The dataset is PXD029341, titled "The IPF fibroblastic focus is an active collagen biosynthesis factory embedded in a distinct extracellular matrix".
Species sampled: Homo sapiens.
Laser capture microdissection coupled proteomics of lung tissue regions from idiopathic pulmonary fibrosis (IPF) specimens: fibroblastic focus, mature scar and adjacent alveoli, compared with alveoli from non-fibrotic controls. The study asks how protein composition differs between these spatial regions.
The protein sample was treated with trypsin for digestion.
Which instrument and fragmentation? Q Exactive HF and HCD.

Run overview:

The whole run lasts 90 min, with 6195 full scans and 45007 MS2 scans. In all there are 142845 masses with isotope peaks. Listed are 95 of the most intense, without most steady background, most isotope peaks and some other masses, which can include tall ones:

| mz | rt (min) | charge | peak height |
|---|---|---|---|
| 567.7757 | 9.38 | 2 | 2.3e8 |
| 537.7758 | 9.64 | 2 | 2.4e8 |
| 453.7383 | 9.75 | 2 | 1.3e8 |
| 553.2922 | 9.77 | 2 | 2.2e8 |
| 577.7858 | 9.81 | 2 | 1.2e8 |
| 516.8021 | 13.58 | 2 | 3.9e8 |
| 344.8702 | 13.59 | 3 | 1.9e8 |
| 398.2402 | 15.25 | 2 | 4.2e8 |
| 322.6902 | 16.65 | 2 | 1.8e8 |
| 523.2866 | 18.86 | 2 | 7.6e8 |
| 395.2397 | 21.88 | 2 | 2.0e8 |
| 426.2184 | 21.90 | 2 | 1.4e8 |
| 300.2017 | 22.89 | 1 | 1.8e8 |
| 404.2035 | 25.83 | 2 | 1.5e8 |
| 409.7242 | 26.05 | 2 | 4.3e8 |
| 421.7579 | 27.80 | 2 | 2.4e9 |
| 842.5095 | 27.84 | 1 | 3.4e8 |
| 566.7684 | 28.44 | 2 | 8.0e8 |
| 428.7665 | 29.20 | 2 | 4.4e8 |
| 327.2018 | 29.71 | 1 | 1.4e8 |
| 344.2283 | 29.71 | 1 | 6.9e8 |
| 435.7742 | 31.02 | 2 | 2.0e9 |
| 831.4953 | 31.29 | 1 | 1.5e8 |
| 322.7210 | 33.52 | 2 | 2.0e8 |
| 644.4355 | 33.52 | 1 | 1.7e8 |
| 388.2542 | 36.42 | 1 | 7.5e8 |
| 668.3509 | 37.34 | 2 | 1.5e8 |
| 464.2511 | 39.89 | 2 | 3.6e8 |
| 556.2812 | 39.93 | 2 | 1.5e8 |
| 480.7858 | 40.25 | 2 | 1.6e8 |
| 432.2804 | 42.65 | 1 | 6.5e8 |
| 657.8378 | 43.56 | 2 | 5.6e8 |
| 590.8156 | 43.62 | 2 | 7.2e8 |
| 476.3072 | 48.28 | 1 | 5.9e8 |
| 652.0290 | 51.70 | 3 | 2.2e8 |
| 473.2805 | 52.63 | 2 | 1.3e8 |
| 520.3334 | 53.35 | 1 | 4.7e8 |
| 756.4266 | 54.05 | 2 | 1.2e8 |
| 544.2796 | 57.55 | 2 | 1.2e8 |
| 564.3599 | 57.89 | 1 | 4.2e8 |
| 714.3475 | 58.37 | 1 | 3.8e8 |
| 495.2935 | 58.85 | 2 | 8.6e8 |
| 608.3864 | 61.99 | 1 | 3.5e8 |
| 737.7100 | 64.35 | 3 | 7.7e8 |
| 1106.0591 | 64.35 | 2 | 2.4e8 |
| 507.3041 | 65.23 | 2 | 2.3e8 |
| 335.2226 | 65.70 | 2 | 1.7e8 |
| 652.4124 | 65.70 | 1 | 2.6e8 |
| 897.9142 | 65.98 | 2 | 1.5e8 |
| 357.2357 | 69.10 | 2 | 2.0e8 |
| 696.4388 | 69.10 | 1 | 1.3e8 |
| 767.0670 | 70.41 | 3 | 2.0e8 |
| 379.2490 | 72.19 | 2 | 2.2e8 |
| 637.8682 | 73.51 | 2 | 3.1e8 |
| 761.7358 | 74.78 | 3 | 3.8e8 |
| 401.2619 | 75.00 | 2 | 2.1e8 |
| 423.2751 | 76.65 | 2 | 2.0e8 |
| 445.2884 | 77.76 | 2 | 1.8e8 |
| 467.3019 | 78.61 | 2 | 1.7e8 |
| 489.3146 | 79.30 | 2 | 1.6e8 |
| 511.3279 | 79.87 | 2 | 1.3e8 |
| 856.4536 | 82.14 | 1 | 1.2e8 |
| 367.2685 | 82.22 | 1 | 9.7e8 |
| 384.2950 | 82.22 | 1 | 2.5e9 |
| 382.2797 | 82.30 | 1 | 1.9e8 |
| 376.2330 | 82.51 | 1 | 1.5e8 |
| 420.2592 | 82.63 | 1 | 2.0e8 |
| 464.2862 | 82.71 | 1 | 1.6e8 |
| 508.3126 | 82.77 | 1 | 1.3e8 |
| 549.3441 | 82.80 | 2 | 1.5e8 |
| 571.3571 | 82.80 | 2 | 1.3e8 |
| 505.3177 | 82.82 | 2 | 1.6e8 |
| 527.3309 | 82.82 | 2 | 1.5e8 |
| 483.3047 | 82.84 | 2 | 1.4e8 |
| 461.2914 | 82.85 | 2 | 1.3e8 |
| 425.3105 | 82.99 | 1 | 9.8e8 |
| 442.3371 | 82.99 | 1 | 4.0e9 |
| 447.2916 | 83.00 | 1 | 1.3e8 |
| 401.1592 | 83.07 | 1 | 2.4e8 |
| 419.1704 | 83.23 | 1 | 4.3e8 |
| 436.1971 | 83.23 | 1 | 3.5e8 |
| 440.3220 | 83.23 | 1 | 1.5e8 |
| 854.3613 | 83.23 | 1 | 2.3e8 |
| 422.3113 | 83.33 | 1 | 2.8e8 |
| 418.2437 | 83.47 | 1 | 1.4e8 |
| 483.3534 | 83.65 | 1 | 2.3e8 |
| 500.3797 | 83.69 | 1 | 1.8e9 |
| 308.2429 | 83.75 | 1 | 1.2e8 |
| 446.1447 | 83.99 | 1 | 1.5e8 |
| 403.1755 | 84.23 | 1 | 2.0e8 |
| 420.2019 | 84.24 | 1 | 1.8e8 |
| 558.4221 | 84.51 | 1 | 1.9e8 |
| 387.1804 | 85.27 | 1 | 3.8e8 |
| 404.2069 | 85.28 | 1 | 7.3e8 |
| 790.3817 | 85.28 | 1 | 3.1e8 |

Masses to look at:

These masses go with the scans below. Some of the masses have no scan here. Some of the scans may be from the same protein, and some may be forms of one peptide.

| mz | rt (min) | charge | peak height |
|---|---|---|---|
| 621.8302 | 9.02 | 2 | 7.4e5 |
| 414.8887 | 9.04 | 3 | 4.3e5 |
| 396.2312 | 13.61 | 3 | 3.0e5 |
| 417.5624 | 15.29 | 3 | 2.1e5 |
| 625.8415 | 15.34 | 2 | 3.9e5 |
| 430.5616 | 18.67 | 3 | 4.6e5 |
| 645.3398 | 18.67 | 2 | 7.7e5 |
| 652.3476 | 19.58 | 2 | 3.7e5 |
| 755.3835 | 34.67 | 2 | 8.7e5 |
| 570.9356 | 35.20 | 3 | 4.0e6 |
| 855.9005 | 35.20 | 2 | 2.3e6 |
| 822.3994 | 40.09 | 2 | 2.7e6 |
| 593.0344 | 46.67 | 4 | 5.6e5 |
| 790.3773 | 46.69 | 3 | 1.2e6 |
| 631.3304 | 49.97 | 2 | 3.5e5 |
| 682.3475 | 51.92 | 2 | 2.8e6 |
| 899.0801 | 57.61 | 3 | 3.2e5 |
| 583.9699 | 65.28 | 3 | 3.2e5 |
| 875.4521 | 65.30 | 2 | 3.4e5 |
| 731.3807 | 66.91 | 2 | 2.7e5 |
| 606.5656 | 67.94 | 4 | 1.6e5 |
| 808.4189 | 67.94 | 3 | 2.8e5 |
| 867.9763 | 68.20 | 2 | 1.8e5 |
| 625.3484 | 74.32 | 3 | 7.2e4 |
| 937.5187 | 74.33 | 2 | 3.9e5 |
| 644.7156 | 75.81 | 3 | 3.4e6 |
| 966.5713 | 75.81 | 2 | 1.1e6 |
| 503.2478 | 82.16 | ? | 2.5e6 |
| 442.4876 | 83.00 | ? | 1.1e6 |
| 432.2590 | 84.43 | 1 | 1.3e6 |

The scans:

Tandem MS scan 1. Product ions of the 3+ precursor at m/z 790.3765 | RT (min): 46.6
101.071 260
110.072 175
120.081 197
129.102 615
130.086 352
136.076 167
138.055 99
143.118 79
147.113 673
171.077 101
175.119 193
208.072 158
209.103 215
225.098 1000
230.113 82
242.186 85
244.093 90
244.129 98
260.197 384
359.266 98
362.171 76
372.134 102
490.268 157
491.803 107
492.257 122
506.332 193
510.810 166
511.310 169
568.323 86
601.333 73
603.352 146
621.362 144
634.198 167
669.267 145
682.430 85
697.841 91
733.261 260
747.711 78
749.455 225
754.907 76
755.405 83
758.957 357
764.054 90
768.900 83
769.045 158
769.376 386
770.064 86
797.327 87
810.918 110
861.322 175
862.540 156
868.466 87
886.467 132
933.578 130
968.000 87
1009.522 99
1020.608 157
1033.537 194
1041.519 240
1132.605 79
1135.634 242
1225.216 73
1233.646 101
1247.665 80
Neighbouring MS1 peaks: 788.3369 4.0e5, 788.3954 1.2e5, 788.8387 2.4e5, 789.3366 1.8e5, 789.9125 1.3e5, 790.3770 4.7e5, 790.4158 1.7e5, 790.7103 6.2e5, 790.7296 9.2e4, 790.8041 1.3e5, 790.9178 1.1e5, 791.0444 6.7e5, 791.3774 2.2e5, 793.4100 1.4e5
ID: SHM[Oxidation]M[Oxidation]DVQGSTQDSAIKDFVLK
P(correct): 99%
Annotated peaks: 101.07 (immonium Q); 110.07 (immonium H); 120.08 (immonium F); 129.10 (y1-H2O); 130.09 (y1-NH3); 147.11 (y1); 225.10 (b2); 230.11 (int(TQ)); 242.19 (y2-H2O); 244.09 (int(QD)); 244.13 (int(KD)); 260.20 (y2); 359.27 (y3); 362.17 (int(DFV)); 372.13 (b3); 490.27 (int(KDFV)); 506.33 (y4); 510.81 (y9^2); 511.31 (y9^2+i); 568.32 (y10^2); 603.35 (y5-H2O); 621.36 (y5); 634.20 (b5); 669.27 (b6-CH4SO); 733.26 (b6); 749.46 (y6); 754.91 (y14^2); 755.41 (y14^2+i); 769.05 (precursor-CH4SO^3); 769.38 (precursor-CH4SO^3+i); 797.33 (b7-CH4SO); 861.32 (b7); 862.54 (y7); 868.47 (y16^2); 933.58 (y8); 1020.61 (y9); 1135.63 (y10)

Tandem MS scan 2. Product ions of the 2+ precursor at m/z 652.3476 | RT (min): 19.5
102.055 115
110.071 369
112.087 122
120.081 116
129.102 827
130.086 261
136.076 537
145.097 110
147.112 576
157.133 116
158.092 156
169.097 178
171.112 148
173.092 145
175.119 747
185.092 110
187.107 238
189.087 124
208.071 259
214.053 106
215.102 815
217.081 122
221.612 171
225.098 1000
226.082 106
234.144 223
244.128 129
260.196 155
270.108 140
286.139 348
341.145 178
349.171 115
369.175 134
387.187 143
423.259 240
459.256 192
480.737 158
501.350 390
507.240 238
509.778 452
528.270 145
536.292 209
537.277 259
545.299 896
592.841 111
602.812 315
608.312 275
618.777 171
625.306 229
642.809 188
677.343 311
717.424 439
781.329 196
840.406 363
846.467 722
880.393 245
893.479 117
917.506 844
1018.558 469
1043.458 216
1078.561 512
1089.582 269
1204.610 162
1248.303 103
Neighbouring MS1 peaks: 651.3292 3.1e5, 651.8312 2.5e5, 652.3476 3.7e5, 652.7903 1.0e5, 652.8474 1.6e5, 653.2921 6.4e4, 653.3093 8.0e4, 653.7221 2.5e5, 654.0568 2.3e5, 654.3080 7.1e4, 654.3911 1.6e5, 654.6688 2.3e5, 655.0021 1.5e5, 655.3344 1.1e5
ID: VDATAETDLAK[Methyl]R
P(correct): 85%
Annotated peaks: 102.06 (immonium E); 112.09 (immonium R-NH3); 145.10 (int(AT-CO)); 158.09 (y1-NH3); 173.09 (int(AT)); 175.12 (y1); 187.11 (a2); 189.09 (int(TD-CO)); 215.10 (b2); 217.08 (int(TD)); 244.13 (int(ATA)); 286.14 (b3); 369.18 (b4-H2O); 387.19 (b4); 459.26 (y8^2); 501.35 (y4); 509.78 (y9^2); 536.29 (y10-H2O^2); 545.30 (y10^2); 602.81 (y11^2); 717.42 (y6); 846.47 (y7); 917.51 (y8); 1018.56 (y9); 1089.58 (y10); 1204.61 (y11)

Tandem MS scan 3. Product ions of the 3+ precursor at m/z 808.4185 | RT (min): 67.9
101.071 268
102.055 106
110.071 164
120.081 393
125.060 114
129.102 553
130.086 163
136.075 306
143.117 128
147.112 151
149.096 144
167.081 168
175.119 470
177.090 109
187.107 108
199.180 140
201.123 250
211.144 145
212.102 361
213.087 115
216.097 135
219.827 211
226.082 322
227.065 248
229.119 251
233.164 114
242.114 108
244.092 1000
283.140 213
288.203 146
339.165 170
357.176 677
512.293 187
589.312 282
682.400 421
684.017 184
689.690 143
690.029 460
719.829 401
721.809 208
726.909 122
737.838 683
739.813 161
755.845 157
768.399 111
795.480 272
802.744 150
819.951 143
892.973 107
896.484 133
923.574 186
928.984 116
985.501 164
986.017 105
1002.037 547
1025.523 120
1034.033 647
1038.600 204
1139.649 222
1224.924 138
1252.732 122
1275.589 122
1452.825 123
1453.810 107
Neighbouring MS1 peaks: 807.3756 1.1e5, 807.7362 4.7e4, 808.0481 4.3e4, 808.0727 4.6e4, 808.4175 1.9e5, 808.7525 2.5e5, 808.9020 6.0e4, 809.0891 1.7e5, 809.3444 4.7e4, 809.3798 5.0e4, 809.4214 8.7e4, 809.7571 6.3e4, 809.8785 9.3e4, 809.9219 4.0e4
ID: QDLPNAM[Oxidation]NAAEITDKLGLHSLR
P(correct): 99%
Annotated peaks: 101.07 (a1); 102.06 (immonium E); 110.07 (immonium H); 175.12 (y1); 201.12 (int(SL)); 211.14 (int(LP)); 212.10 (int(PN)); 216.10 (a2); 226.08 (b2-H2O); 227.07 (b2-NH3); 229.12 (int(DL)); 244.09 (b2); 283.14 (int(PNA)); 288.20 (y2); 339.17 (b3-H2O); 357.18 (b3); 512.29 (y4); 682.40 (y6); 689.69 (y19^3); 726.91 (y13^2); 795.48 (y7); 802.74 (precursor-NH3^3); 892.97 (y16^2); 923.57 (y8); 985.50 (y18^2); 1002.04 (y19-CH4SO^2); 1025.52 (y19-NH3^2); 1034.03 (y19^2); 1038.60 (y9); 1139.65 (y10); 1252.73 (y11); 1452.83 (y13)

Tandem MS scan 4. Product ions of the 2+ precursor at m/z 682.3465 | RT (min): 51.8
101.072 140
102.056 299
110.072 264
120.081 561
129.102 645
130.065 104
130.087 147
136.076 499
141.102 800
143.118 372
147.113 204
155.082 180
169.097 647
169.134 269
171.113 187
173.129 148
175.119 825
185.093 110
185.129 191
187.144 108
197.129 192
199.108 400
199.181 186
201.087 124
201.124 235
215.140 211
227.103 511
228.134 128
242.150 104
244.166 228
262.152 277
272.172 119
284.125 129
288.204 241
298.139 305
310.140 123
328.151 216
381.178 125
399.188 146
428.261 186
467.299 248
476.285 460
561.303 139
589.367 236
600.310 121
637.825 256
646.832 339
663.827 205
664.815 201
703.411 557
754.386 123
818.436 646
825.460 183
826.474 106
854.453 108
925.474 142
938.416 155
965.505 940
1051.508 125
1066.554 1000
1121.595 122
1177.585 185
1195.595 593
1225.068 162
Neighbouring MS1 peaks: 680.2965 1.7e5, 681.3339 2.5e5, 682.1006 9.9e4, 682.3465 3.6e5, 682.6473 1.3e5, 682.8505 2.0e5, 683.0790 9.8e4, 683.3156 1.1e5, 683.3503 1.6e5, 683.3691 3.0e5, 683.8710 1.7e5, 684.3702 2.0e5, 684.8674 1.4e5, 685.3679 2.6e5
ID: APETFDNITISR
P(correct): 99%
Annotated peaks: 102.06 (immonium E); 120.08 (immonium F); 141.10 (a2); 169.10 (b2); 173.13 (int(IS-CO)); 175.12 (y1); 187.14 (int(IT-CO)); 197.13 (int(IT-H2O)); 199.11 (int(PE-CO)); 201.12 (int(IS)); 215.14 (int(IT)); 227.10 (int(PE)); 228.13 (int(NI)); 262.15 (y2); 298.14 (b3); 310.14 (int(PET-H2O)); 328.15 (int(PET)); 381.18 (b4-H2O); 399.19 (b4); 476.29 (y4); 589.37 (y5); 637.83 (y11-H2O^2); 646.83 (y11^2); 703.41 (y6); 818.44 (y7); 965.51 (y8); 1066.55 (y9); 1177.59 (y10-H2O); 1195.60 (y10)

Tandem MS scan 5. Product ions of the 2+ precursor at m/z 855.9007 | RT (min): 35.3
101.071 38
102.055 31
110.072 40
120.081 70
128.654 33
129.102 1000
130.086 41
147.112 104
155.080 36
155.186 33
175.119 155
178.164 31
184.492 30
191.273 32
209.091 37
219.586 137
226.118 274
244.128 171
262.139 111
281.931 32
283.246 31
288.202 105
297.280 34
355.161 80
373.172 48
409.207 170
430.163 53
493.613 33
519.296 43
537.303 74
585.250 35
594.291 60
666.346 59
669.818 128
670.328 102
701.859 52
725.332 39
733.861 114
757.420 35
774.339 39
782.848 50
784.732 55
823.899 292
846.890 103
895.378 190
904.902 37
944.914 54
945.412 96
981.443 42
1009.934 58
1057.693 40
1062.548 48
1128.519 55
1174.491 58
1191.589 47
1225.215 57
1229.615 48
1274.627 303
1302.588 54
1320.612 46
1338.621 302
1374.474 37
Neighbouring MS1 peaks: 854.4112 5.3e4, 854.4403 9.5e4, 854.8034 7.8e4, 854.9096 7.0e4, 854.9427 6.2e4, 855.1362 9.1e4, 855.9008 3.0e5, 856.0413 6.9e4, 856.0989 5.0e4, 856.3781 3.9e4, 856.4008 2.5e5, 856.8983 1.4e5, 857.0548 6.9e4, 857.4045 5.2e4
ID: [Acetyl]-SDKPDM[Oxidation]AEIEKFDK
P(correct): 99%
Annotated peaks: 102.06 (a1); 120.08 (immonium F); 129.10 (y1-H2O); 130.09 (y1-NH3); 147.11 (y1); 244.13 (y2-H2O); 262.14 (y2); 355.16 (b3-H2O); 373.17 (b3); 409.21 (y3); 519.30 (y4-H2O); 537.30 (y4); 585.25 (b5); 666.35 (y5); 669.82 (y11^2); 701.86 (y12-CH4SO^2); 725.33 (b12^2); 733.86 (y12^2); 782.85 (b13^2); 823.90 (precursor-CH4SO^2); 846.89 (precursor-H2O^2); 1062.55 (y9-CH4SO); 1174.49 (b10); 1274.63 (y11-CH4SO); 1302.59 (b11); 1320.61 (y11-H2O); 1338.62 (y11)

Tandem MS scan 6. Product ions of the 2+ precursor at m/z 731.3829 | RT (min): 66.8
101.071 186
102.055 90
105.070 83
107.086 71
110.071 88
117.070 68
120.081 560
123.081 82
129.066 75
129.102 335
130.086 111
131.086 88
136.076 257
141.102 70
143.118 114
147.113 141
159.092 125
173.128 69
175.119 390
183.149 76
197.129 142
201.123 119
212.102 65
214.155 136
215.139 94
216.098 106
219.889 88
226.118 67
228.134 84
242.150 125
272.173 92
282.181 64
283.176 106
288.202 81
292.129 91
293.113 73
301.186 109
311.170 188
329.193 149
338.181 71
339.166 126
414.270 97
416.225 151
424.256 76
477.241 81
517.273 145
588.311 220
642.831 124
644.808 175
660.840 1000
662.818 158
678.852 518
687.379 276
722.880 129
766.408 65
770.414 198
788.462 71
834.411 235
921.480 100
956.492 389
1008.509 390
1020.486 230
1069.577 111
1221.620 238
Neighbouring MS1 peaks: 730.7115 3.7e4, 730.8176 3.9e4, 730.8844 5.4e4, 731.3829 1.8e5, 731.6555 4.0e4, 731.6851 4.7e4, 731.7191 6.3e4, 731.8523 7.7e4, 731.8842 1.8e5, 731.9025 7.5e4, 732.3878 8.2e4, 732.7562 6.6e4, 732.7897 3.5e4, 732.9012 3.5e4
ID: AGSLLWM[Oxidation]VATSPGR
P(correct): 99%
Annotated peaks: 101.07 (a2); 129.07 (b2); 159.09 (immonium W); 175.12 (y1); 216.10 (b3); 311.17 (b4-H2O); 329.19 (y3); 416.23 (y4); 424.26 (b5-H2O); 517.27 (y5); 588.31 (y6); 687.38 (y7); 770.41 (y8-CH4SO); 834.41 (y8); 956.49 (y9-CH4SO); 1020.49 (y9); 1069.58 (y10-CH4SO)

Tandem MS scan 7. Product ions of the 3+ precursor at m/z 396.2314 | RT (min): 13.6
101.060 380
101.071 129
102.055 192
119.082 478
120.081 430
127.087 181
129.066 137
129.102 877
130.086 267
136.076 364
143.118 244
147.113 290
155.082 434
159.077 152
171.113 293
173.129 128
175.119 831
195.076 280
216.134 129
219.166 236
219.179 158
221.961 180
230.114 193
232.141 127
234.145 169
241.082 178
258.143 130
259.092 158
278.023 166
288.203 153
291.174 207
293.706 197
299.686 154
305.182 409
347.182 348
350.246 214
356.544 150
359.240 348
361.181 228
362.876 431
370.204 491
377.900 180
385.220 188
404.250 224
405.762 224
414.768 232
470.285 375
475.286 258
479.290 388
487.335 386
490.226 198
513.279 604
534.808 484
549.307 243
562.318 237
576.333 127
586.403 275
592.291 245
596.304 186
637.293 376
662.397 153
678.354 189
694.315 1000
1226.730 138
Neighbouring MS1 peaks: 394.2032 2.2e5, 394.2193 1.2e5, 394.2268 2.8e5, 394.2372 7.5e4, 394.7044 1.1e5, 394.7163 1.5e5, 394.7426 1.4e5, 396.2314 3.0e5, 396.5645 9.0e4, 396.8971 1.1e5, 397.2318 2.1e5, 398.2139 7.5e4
ID: TQEEIVAK[Methyl]VR
P(correct): 65%
Annotated peaks: 101.07 (immonium Q); 102.06 (immonium E); 175.12 (y1); 230.11 (b2); 293.71 (y5^2); 350.25 (y6^2); 405.76 (y7-H2O^2); 414.77 (y7^2); 470.29 (y8-H2O^2); 479.29 (y8^2); 487.34 (y4); 534.81 (y9-NH3^2); 586.40 (y5)

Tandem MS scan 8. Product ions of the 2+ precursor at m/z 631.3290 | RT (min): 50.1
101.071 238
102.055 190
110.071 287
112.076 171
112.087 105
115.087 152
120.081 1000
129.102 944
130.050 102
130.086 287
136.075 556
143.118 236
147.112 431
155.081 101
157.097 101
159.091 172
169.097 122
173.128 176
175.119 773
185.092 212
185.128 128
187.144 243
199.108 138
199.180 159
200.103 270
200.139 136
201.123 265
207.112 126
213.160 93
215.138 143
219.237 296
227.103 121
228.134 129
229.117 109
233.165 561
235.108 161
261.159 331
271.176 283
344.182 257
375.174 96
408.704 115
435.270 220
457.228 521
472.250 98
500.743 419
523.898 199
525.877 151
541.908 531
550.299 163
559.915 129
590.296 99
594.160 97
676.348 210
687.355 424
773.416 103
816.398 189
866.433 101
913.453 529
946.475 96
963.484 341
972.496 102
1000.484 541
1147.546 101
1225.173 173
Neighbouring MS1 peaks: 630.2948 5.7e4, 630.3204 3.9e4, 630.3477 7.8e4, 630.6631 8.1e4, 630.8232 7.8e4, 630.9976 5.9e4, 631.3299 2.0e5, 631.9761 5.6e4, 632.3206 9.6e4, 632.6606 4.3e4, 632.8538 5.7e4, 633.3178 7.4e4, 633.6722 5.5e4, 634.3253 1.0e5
ID: IFSPEHDIFR at M+1
P(correct): 90%
Annotated peaks: 102.06 (immonium E); 110.07 (immonium H); 112.09 (immonium R-NH3); 120.08 (immonium F); 157.10 (int(SP-CO)); 175.12 (y1); 185.09 (int(SP)); 199.11 (int(PE-CO)); 201.12 (int(DI-CO)); 207.11 (int(FS-CO)); 227.10 (int(PE)); 229.12 (int(DI)); 233.17 (a2); 235.11 (int(FS)); 261.16 (b2); 344.18 (y5^2); 408.70 (y6^2); 435.27 (y3); 457.23 (y7^2); 500.74 (y8^2); 550.30 (y4); 687.36 (y5); 816.40 (y6); 913.45 (y7); 1000.48 (y8); 1147.55 (y9)

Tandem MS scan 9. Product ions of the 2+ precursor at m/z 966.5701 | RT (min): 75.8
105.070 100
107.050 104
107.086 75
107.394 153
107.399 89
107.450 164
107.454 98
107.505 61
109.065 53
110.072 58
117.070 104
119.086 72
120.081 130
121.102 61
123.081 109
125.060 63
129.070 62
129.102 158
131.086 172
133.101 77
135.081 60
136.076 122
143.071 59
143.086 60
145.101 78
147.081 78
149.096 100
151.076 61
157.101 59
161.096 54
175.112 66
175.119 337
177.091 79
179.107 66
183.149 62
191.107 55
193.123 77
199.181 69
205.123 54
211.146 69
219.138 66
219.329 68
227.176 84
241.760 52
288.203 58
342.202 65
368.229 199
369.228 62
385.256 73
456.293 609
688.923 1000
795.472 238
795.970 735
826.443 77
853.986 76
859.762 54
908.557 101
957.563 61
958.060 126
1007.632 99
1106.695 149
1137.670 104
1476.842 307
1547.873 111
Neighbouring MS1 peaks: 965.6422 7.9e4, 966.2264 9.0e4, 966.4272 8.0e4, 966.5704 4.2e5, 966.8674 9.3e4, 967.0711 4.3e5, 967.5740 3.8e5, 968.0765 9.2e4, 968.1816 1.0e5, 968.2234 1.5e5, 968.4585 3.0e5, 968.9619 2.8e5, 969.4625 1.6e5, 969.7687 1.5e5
ID: LLDVDNRVVLPIEAPIR
P(correct): 99%
Annotated peaks: 175.12 (y1); 183.15 (int(LP-CO)); 199.18 (a2); 211.15 (int(LP)); 227.18 (b2); 288.20 (y2); 342.20 (b3); 368.23 (y3-NH3); 385.26 (y3); 456.29 (y4); 688.92 (y12^2); 795.47 (y7); 795.97 (y14^2); 826.44 (b7); 908.56 (y8); 957.56 (precursor-H2O^2); 958.06 (precursor-NH3^2); 1007.63 (y9); 1106.70 (y10); 1137.67 (b10); 1476.84 (b13); 1547.87 (b14)

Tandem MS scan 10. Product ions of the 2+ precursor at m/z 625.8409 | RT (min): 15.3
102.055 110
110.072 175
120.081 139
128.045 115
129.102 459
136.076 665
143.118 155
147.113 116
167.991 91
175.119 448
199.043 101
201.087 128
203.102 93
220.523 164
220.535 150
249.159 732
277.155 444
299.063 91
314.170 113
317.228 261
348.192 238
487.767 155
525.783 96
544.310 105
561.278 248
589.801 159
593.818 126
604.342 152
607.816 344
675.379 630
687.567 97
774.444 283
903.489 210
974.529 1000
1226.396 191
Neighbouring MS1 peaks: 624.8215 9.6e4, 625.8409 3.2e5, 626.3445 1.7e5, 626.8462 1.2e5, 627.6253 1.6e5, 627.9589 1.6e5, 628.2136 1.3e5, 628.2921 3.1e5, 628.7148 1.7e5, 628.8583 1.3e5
ID: YLAEVATGEK[Methyl]R
P(correct): 90%
Annotated peaks: 102.06 (immonium E); 136.08 (immonium Y); 175.12 (y1); 201.09 (int(AE)); 249.16 (a2); 277.16 (b2); 314.17 (int(LAE)); 317.23 (y2); 348.19 (b3); 487.77 (y9^2); 544.31 (y10^2); 604.34 (y5); 675.38 (y6); 774.44 (y7); 903.49 (y8); 974.53 (y9)

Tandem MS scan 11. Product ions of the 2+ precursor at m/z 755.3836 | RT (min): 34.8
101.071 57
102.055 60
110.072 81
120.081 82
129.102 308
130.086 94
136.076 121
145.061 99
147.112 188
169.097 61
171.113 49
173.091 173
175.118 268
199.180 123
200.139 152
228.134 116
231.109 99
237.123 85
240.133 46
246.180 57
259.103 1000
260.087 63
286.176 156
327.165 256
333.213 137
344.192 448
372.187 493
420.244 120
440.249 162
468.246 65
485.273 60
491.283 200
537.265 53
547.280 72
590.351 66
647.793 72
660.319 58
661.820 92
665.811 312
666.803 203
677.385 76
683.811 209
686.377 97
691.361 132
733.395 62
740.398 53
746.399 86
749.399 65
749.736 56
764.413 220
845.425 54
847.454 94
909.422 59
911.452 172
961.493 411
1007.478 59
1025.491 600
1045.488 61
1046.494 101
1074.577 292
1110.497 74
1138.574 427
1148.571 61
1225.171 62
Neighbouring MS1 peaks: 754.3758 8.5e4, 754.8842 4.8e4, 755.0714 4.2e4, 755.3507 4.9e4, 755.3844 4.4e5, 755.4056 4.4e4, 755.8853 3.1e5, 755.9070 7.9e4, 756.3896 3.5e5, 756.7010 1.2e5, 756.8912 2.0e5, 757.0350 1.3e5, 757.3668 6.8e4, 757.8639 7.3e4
ID: SGNIINM[Oxidation]SSVASSVK
P(correct): 99%
Annotated peaks: 129.10 (y1-H2O); 130.09 (y1-NH3); 145.06 (b2); 147.11 (y1); 171.11 (int(VA)); 200.14 (int(NI-CO)); 228.13 (int(NI)); 231.11 (a3); 246.18 (y2); 259.10 (b3); 333.21 (y3); 344.19 (a4); 372.19 (b4); 420.24 (y4); 468.25 (b5-NH3); 485.27 (b5); 491.28 (y5); 590.35 (y6); 677.39 (y7); 746.40 (y8-H2O); 764.41 (y8); 847.45 (y9-CH4SO); 911.45 (y9); 961.49 (y10-CH4SO); 1007.48 (y10-H2O); 1025.49 (y10); 1074.58 (y11-CH4SO); 1138.57 (y11)

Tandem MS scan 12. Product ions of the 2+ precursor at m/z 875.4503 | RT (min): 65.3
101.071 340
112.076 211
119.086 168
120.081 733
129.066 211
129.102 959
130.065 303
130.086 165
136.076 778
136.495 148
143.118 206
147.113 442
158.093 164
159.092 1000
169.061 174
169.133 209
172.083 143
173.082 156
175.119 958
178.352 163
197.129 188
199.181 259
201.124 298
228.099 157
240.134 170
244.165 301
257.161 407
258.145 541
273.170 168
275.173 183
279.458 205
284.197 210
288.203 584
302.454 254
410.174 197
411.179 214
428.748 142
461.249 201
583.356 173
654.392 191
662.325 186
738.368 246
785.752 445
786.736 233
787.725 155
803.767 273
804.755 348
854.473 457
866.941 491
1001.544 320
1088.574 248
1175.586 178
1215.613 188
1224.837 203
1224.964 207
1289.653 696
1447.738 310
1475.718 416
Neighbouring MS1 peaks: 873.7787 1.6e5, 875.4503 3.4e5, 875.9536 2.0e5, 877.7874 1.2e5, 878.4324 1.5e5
ID: RLEALAAEFSSNWQK
P(correct): 99%
Annotated peaks: 101.07 (immonium Q); 120.08 (immonium F); 129.10 (y1-H2O); 130.09 (y1-NH3); 147.11 (y1); 159.09 (immonium W); 257.16 (y2-H2O); 258.15 (y2-NH3); 275.17 (y2); 461.25 (y3); 583.36 (b5); 654.39 (b6); 662.33 (y5); 738.37 (b13^2); 854.47 (b8); 866.94 (precursor-NH3^2); 1001.54 (b9); 1088.57 (b10); 1289.65 (b12); 1447.74 (a13); 1475.72 (b13)

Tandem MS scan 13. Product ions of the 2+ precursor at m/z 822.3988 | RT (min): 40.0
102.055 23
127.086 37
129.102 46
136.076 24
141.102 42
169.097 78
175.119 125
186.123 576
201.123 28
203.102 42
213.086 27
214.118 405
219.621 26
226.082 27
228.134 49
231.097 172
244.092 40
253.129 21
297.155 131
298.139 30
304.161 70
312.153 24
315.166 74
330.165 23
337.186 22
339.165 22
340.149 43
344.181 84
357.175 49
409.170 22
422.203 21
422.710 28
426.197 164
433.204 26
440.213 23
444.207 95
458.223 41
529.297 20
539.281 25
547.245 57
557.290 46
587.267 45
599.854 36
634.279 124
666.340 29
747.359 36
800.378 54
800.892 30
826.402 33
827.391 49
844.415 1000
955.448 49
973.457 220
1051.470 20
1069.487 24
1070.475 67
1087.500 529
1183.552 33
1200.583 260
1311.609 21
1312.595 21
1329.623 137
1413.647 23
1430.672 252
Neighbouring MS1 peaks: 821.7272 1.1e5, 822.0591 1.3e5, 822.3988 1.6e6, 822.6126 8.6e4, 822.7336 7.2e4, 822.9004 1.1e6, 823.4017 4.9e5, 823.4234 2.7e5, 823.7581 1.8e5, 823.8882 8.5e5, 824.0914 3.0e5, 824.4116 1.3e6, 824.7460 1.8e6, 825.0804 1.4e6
ID: NVTELNEPLSNEER
P(correct): 99%
Annotated peaks: 102.06 (immonium E); 175.12 (y1); 186.12 (a2); 201.12 (int(VT)); 203.10 (int(TE-CO)); 213.09 (int(TE-H2O)); 214.12 (b2); 226.08 (int(NE-H2O)); 228.13 (int(LN)); 231.10 (int(TE)); 244.09 (int(NE)); 297.16 (b3-H2O); 298.14 (b3-NH3); 304.16 (y2); 312.15 (int(VTE-H2O)); 315.17 (b3); 330.17 (int(VTE)); 339.17 (int(ELN-H2O)); 344.18 (int(TEL)); 357.18 (int(ELN)); 422.71 (y7^2); 426.20 (b4-H2O); 433.20 (y3); 444.21 (b4); 458.22 (int(TELN)); 529.30 (a5); 539.28 (b5-H2O); 547.25 (y4); 557.29 (b5); 634.28 (y5); 747.36 (y6); 800.38 (b7); 826.40 (y7-H2O); 827.39 (y7-NH3); 844.42 (y7); 955.45 (y8-H2O); 973.46 (y8); 1069.49 (y9-H2O); 1070.48 (y9-NH3); 1087.50 (y9); 1183.55 (y10-NH3); 1200.58 (y10); 1311.61 (y11-H2O); 1312.60 (y11-NH3); 1329.62 (y11); 1413.65 (y12-NH3); 1430.67 (y12)

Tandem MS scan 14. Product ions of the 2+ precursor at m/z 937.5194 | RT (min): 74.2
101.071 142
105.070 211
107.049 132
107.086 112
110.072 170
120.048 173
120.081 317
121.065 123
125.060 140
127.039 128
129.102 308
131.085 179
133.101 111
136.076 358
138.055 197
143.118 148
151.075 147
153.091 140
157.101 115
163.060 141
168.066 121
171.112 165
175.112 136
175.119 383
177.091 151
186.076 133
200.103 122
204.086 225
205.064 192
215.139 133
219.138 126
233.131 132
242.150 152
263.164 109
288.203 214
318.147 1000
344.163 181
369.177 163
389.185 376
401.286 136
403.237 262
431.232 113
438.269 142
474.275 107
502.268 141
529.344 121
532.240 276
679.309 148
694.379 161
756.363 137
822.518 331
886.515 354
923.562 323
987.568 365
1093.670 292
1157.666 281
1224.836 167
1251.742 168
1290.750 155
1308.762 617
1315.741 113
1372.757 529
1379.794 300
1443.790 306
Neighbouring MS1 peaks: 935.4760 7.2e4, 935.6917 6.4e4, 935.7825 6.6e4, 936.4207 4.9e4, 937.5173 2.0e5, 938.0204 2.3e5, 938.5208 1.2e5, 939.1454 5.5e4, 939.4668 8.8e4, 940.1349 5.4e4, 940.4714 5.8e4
ID: LGM[Oxidation]IAGGTGITPM[Oxidation]LQLIR
P(correct): 99%
Annotated peaks: 101.07 (immonium Q); 143.12 (a2); 171.11 (b2); 175.12 (y1); 242.15 (int(IAG)); 288.20 (y2); 318.15 (b3); 389.19 (int(M[Oxidation]LQ)); 401.29 (y3); 403.24 (a4); 431.23 (b4); 438.27 (b5-CH4SO); 474.28 (a5); 502.27 (b5); 529.34 (y4); 756.36 (b9-H2O); 822.52 (y7-CH4SO); 886.52 (y7); 923.56 (y8-CH4SO); 987.57 (y8); 1093.67 (y10-CH4SO); 1157.67 (y10); 1251.74 (y12-CH4SO); 1308.76 (y13-CH4SO); 1315.74 (y12); 1372.76 (y13); 1379.79 (y14-CH4SO); 1443.79 (y14)

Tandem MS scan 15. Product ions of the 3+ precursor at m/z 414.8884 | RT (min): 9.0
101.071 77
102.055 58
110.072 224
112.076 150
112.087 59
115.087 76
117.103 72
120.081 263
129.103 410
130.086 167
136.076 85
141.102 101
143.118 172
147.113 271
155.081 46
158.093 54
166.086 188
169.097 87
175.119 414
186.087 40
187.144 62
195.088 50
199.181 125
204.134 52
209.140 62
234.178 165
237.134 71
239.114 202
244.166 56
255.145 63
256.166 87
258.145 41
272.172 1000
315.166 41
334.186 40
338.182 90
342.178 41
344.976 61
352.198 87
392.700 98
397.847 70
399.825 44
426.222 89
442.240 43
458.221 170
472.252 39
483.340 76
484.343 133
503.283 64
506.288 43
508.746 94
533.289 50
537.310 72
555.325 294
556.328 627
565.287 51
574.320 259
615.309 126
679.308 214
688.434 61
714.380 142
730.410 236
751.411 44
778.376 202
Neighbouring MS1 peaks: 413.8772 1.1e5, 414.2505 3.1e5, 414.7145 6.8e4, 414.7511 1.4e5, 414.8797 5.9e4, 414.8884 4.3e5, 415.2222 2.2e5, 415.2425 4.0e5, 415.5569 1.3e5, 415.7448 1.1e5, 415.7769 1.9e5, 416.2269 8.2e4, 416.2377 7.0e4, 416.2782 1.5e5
ID: ILTHVAEM[Oxidation]QGK
P(correct): 99%
Annotated peaks: 101.07 (immonium Q); 102.06 (immonium E); 110.07 (immonium H); 129.10 (y1-H2O); 130.09 (y1-NH3); 147.11 (y1); 199.18 (a2); 204.13 (y2); 315.17 (y3-NH3); 426.22 (y8-CH4SO^2); 458.22 (y8^2); 508.75 (y9^2); 533.29 (y10-CH4SO^2); 565.29 (y10^2); 615.31 (y6-CH4SO); 679.31 (y6); 714.38 (y7-CH4SO); 778.38 (y7)

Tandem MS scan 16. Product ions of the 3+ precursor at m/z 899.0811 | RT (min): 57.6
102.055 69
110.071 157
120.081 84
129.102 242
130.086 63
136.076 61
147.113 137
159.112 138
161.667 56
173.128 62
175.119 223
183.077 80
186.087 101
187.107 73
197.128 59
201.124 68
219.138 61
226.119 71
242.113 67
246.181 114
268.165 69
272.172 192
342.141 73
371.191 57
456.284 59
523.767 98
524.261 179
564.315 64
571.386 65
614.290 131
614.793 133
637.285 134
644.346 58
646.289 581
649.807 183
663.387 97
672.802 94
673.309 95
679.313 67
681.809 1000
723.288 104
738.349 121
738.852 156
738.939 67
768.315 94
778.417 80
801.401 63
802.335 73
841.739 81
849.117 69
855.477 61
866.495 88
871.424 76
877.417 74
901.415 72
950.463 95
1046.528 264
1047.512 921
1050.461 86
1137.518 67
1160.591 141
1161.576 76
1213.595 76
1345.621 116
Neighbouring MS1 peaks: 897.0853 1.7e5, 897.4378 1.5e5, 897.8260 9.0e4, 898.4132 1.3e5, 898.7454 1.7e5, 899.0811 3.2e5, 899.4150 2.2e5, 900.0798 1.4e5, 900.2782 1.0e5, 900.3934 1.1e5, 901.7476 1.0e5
ID: no peptide assigned

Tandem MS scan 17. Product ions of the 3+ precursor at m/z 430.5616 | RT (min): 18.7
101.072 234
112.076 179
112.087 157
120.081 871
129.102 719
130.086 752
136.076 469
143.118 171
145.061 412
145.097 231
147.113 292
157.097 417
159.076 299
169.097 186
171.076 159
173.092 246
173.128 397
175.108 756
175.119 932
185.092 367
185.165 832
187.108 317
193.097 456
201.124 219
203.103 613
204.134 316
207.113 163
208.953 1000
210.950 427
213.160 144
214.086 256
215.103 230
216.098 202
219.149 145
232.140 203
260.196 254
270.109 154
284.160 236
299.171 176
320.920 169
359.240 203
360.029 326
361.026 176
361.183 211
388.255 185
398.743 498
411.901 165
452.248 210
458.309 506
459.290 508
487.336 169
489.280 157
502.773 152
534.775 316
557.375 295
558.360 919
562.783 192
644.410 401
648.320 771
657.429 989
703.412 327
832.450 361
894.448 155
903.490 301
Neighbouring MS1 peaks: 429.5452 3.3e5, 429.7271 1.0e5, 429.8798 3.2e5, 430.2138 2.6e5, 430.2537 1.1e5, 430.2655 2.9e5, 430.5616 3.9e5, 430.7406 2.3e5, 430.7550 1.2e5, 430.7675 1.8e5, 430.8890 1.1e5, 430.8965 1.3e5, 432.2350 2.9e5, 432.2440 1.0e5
Compared with scan 2, the neutral mass is about 14.02 Da lighter. Recurring here: scan 2's b2 and y1. Shifted by that mass, divided by the ion's charge: that scan's y4 to 487.34, y6 to 703.41, y7 to 832.45, y8 to 903.49, y8^2 to 452.25.
ID: VDATAETDLAKR
P(correct): 90%
Annotated peaks: 112.09 (immonium R-NH3); 175.12 (y1); 187.11 (a2); 215.10 (b2); 452.25 (y8^2); 487.34 (y4); 502.77 (y9^2); 703.41 (y6); 832.45 (y7); 903.49 (y8)
Another precursor seems to contribute: TTVVAQLK (2+, m/z 430.27): 147.11 (y1); 203.10 (b2); 260.20 (y2); 388.26 (y3); 459.29 (y4); 558.36 (y5); 657.43 (y6)

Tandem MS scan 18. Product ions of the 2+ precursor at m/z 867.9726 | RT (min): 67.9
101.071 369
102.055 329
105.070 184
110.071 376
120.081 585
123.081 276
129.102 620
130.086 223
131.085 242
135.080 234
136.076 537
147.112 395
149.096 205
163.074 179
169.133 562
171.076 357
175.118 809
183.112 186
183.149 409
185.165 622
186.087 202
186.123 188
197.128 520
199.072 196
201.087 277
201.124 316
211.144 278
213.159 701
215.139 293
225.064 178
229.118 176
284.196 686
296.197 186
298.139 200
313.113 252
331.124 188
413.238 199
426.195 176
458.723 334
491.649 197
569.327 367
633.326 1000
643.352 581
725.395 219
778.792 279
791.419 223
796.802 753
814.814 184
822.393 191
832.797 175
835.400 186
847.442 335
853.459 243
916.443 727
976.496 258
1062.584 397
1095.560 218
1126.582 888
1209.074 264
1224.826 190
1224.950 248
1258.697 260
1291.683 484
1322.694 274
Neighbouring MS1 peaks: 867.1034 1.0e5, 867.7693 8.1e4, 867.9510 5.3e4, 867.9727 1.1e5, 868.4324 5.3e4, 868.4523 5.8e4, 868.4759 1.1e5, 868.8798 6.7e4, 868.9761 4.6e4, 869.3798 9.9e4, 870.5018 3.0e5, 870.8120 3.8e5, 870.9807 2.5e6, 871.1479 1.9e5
ID: VLAEPVPLPADPM[Oxidation]ELK
P(correct): 90%
Annotated peaks: 102.06 (immonium E); 129.10 (y1-H2O); 130.09 (y1-NH3); 147.11 (y1); 185.17 (a2); 213.16 (b2); 284.20 (b3); 298.14 (int(AEP)); 413.24 (b4); 458.72 (y8^2); 569.33 (y5-CH4SO); 633.33 (y5); 916.44 (y8); 1062.58 (y10-CH4SO); 1126.58 (y10); 1258.70 (y12-CH4SO); 1322.69 (y12)

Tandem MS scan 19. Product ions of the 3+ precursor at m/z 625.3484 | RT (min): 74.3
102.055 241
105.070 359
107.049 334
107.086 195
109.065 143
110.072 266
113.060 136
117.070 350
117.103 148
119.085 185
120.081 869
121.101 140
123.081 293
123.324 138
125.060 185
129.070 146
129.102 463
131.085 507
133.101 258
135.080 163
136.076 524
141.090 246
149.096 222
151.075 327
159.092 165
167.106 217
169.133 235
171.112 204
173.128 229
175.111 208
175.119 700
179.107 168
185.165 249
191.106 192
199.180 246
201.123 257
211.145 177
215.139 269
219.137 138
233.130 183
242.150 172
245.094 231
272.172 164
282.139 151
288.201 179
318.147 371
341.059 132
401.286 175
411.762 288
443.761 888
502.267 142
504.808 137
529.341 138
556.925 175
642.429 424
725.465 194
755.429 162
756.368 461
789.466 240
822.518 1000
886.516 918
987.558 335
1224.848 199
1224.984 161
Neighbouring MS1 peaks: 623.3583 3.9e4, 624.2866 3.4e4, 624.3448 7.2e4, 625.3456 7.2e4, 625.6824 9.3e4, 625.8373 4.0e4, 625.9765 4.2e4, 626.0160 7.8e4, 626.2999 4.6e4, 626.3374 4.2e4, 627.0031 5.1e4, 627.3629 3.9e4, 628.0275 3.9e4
Same neutral mass as scan 14, in a different charge state and at about the same time. Shared peaks include scan 14's b3, b5, y1, y2, y3, y4, y7 and y8.
ID: LGM[Oxidation]IAGGTGITPM[Oxidation]LQLIR
P(correct): 99%
Annotated peaks: 171.11 (b2); 175.12 (y1); 242.15 (int(IAG)); 288.20 (y2); 318.15 (b3); 401.29 (y3); 411.76 (y7-CH4SO^2); 443.76 (y7^2); 502.27 (b5); 529.34 (y4); 642.43 (y5); 725.47 (y6-CH4SO); 756.37 (b9-H2O); 789.47 (y6); 822.52 (y7-CH4SO); 886.52 (y7); 987.56 (y8)

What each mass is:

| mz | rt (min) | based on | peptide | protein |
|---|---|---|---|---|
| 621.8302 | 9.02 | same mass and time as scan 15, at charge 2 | ILTHVAEM[Oxidation]QGK | SUN2 |
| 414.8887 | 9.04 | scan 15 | ILTHVAEM[Oxidation]QGK | SUN2 |
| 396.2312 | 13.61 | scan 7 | TQEEIVAK[Methyl]VR (uncertain) | PDIA4, if the peptide is right |
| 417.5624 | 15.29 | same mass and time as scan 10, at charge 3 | YLAEVATGEK[Methyl]R | YWHAG |
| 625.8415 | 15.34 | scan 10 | YLAEVATGEK[Methyl]R | YWHAG |
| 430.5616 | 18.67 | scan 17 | VDATAETDLAKR | PDIA4 |
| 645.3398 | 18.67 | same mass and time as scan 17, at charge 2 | VDATAETDLAKR | PDIA4 |
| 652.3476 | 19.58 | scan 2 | VDATAETDLAK[Methyl]R | PDIA4 |
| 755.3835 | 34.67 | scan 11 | SGNIINM[Oxidation]SSVASSVK | BDH2 |
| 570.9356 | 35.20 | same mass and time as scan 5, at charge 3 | [Acetyl]-SDKPDM[Oxidation]AEIEKFDK | TMSB4X |
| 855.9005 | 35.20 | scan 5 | [Acetyl]-SDKPDM[Oxidation]AEIEKFDK | TMSB4X |
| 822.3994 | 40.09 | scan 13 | NVTELNEPLSNEER | YWHAG |
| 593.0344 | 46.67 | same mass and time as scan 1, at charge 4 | SHM[Oxidation]M[Oxidation]DVQGSTQDSAIKDFVLK | PDIA4 |
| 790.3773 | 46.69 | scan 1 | SHM[Oxidation]M[Oxidation]DVQGSTQDSAIKDFVLK | PDIA4 |
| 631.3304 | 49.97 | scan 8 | IFSPEHDIFR at M+1 | - |
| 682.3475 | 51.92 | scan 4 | APETFDNITISR | SLC34A2 |
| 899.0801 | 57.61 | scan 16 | unassigned | - |
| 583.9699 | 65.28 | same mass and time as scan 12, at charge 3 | RLEALAAEFSSNWQK | SUN2 |
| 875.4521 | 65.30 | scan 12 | RLEALAAEFSSNWQK | SUN2 |
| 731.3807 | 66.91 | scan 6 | AGSLLWM[Oxidation]VATSPGR | SUN2 |
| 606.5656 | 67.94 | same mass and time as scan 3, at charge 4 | QDLPNAM[Oxidation]NAAEITDKLGLHSLR | ARF1 (or a close relative) |
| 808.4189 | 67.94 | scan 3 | QDLPNAM[Oxidation]NAAEITDKLGLHSLR | ARF1 (or a close relative) |
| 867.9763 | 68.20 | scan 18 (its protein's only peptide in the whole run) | VLAEPVPLPADPM[Oxidation]ELK | SURF1 (rests on one peptide) |
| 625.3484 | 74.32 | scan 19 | LGM[Oxidation]IAGGTGITPM[Oxidation]LQLIR | CYB5R1 (or a close relative) |
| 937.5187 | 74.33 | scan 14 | LGM[Oxidation]IAGGTGITPM[Oxidation]LQLIR | CYB5R1 (or a close relative) |
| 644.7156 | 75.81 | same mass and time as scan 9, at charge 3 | LLDVDNRVVLPIEAPIR | MT-CO2 |
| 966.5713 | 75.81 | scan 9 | LLDVDNRVVLPIEAPIR | MT-CO2 |
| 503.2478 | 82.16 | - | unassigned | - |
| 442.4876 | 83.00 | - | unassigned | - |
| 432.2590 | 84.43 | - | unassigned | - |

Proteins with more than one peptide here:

- Scans 1, 2 and 17: 2 peptides of Protein disulfide-isomerase A4 (PDIA4, P13667). These scans cover residues 235-246 and 371-391 of its 645 residues. Scan 7 may belong here too.
- Scans 6, 12 and 15: 3 peptides of SUN domain-containing protein 2 (SUN2, Q9UH99). These scans cover residues 162-175, 286-300 and 492-502 of its 717 residues.
- Scans 10 and 13: 2 peptides of 14-3-3 protein gamma (YWHAG, P61981). These scans cover residues 29-42 and 133-143 of its 247 residues.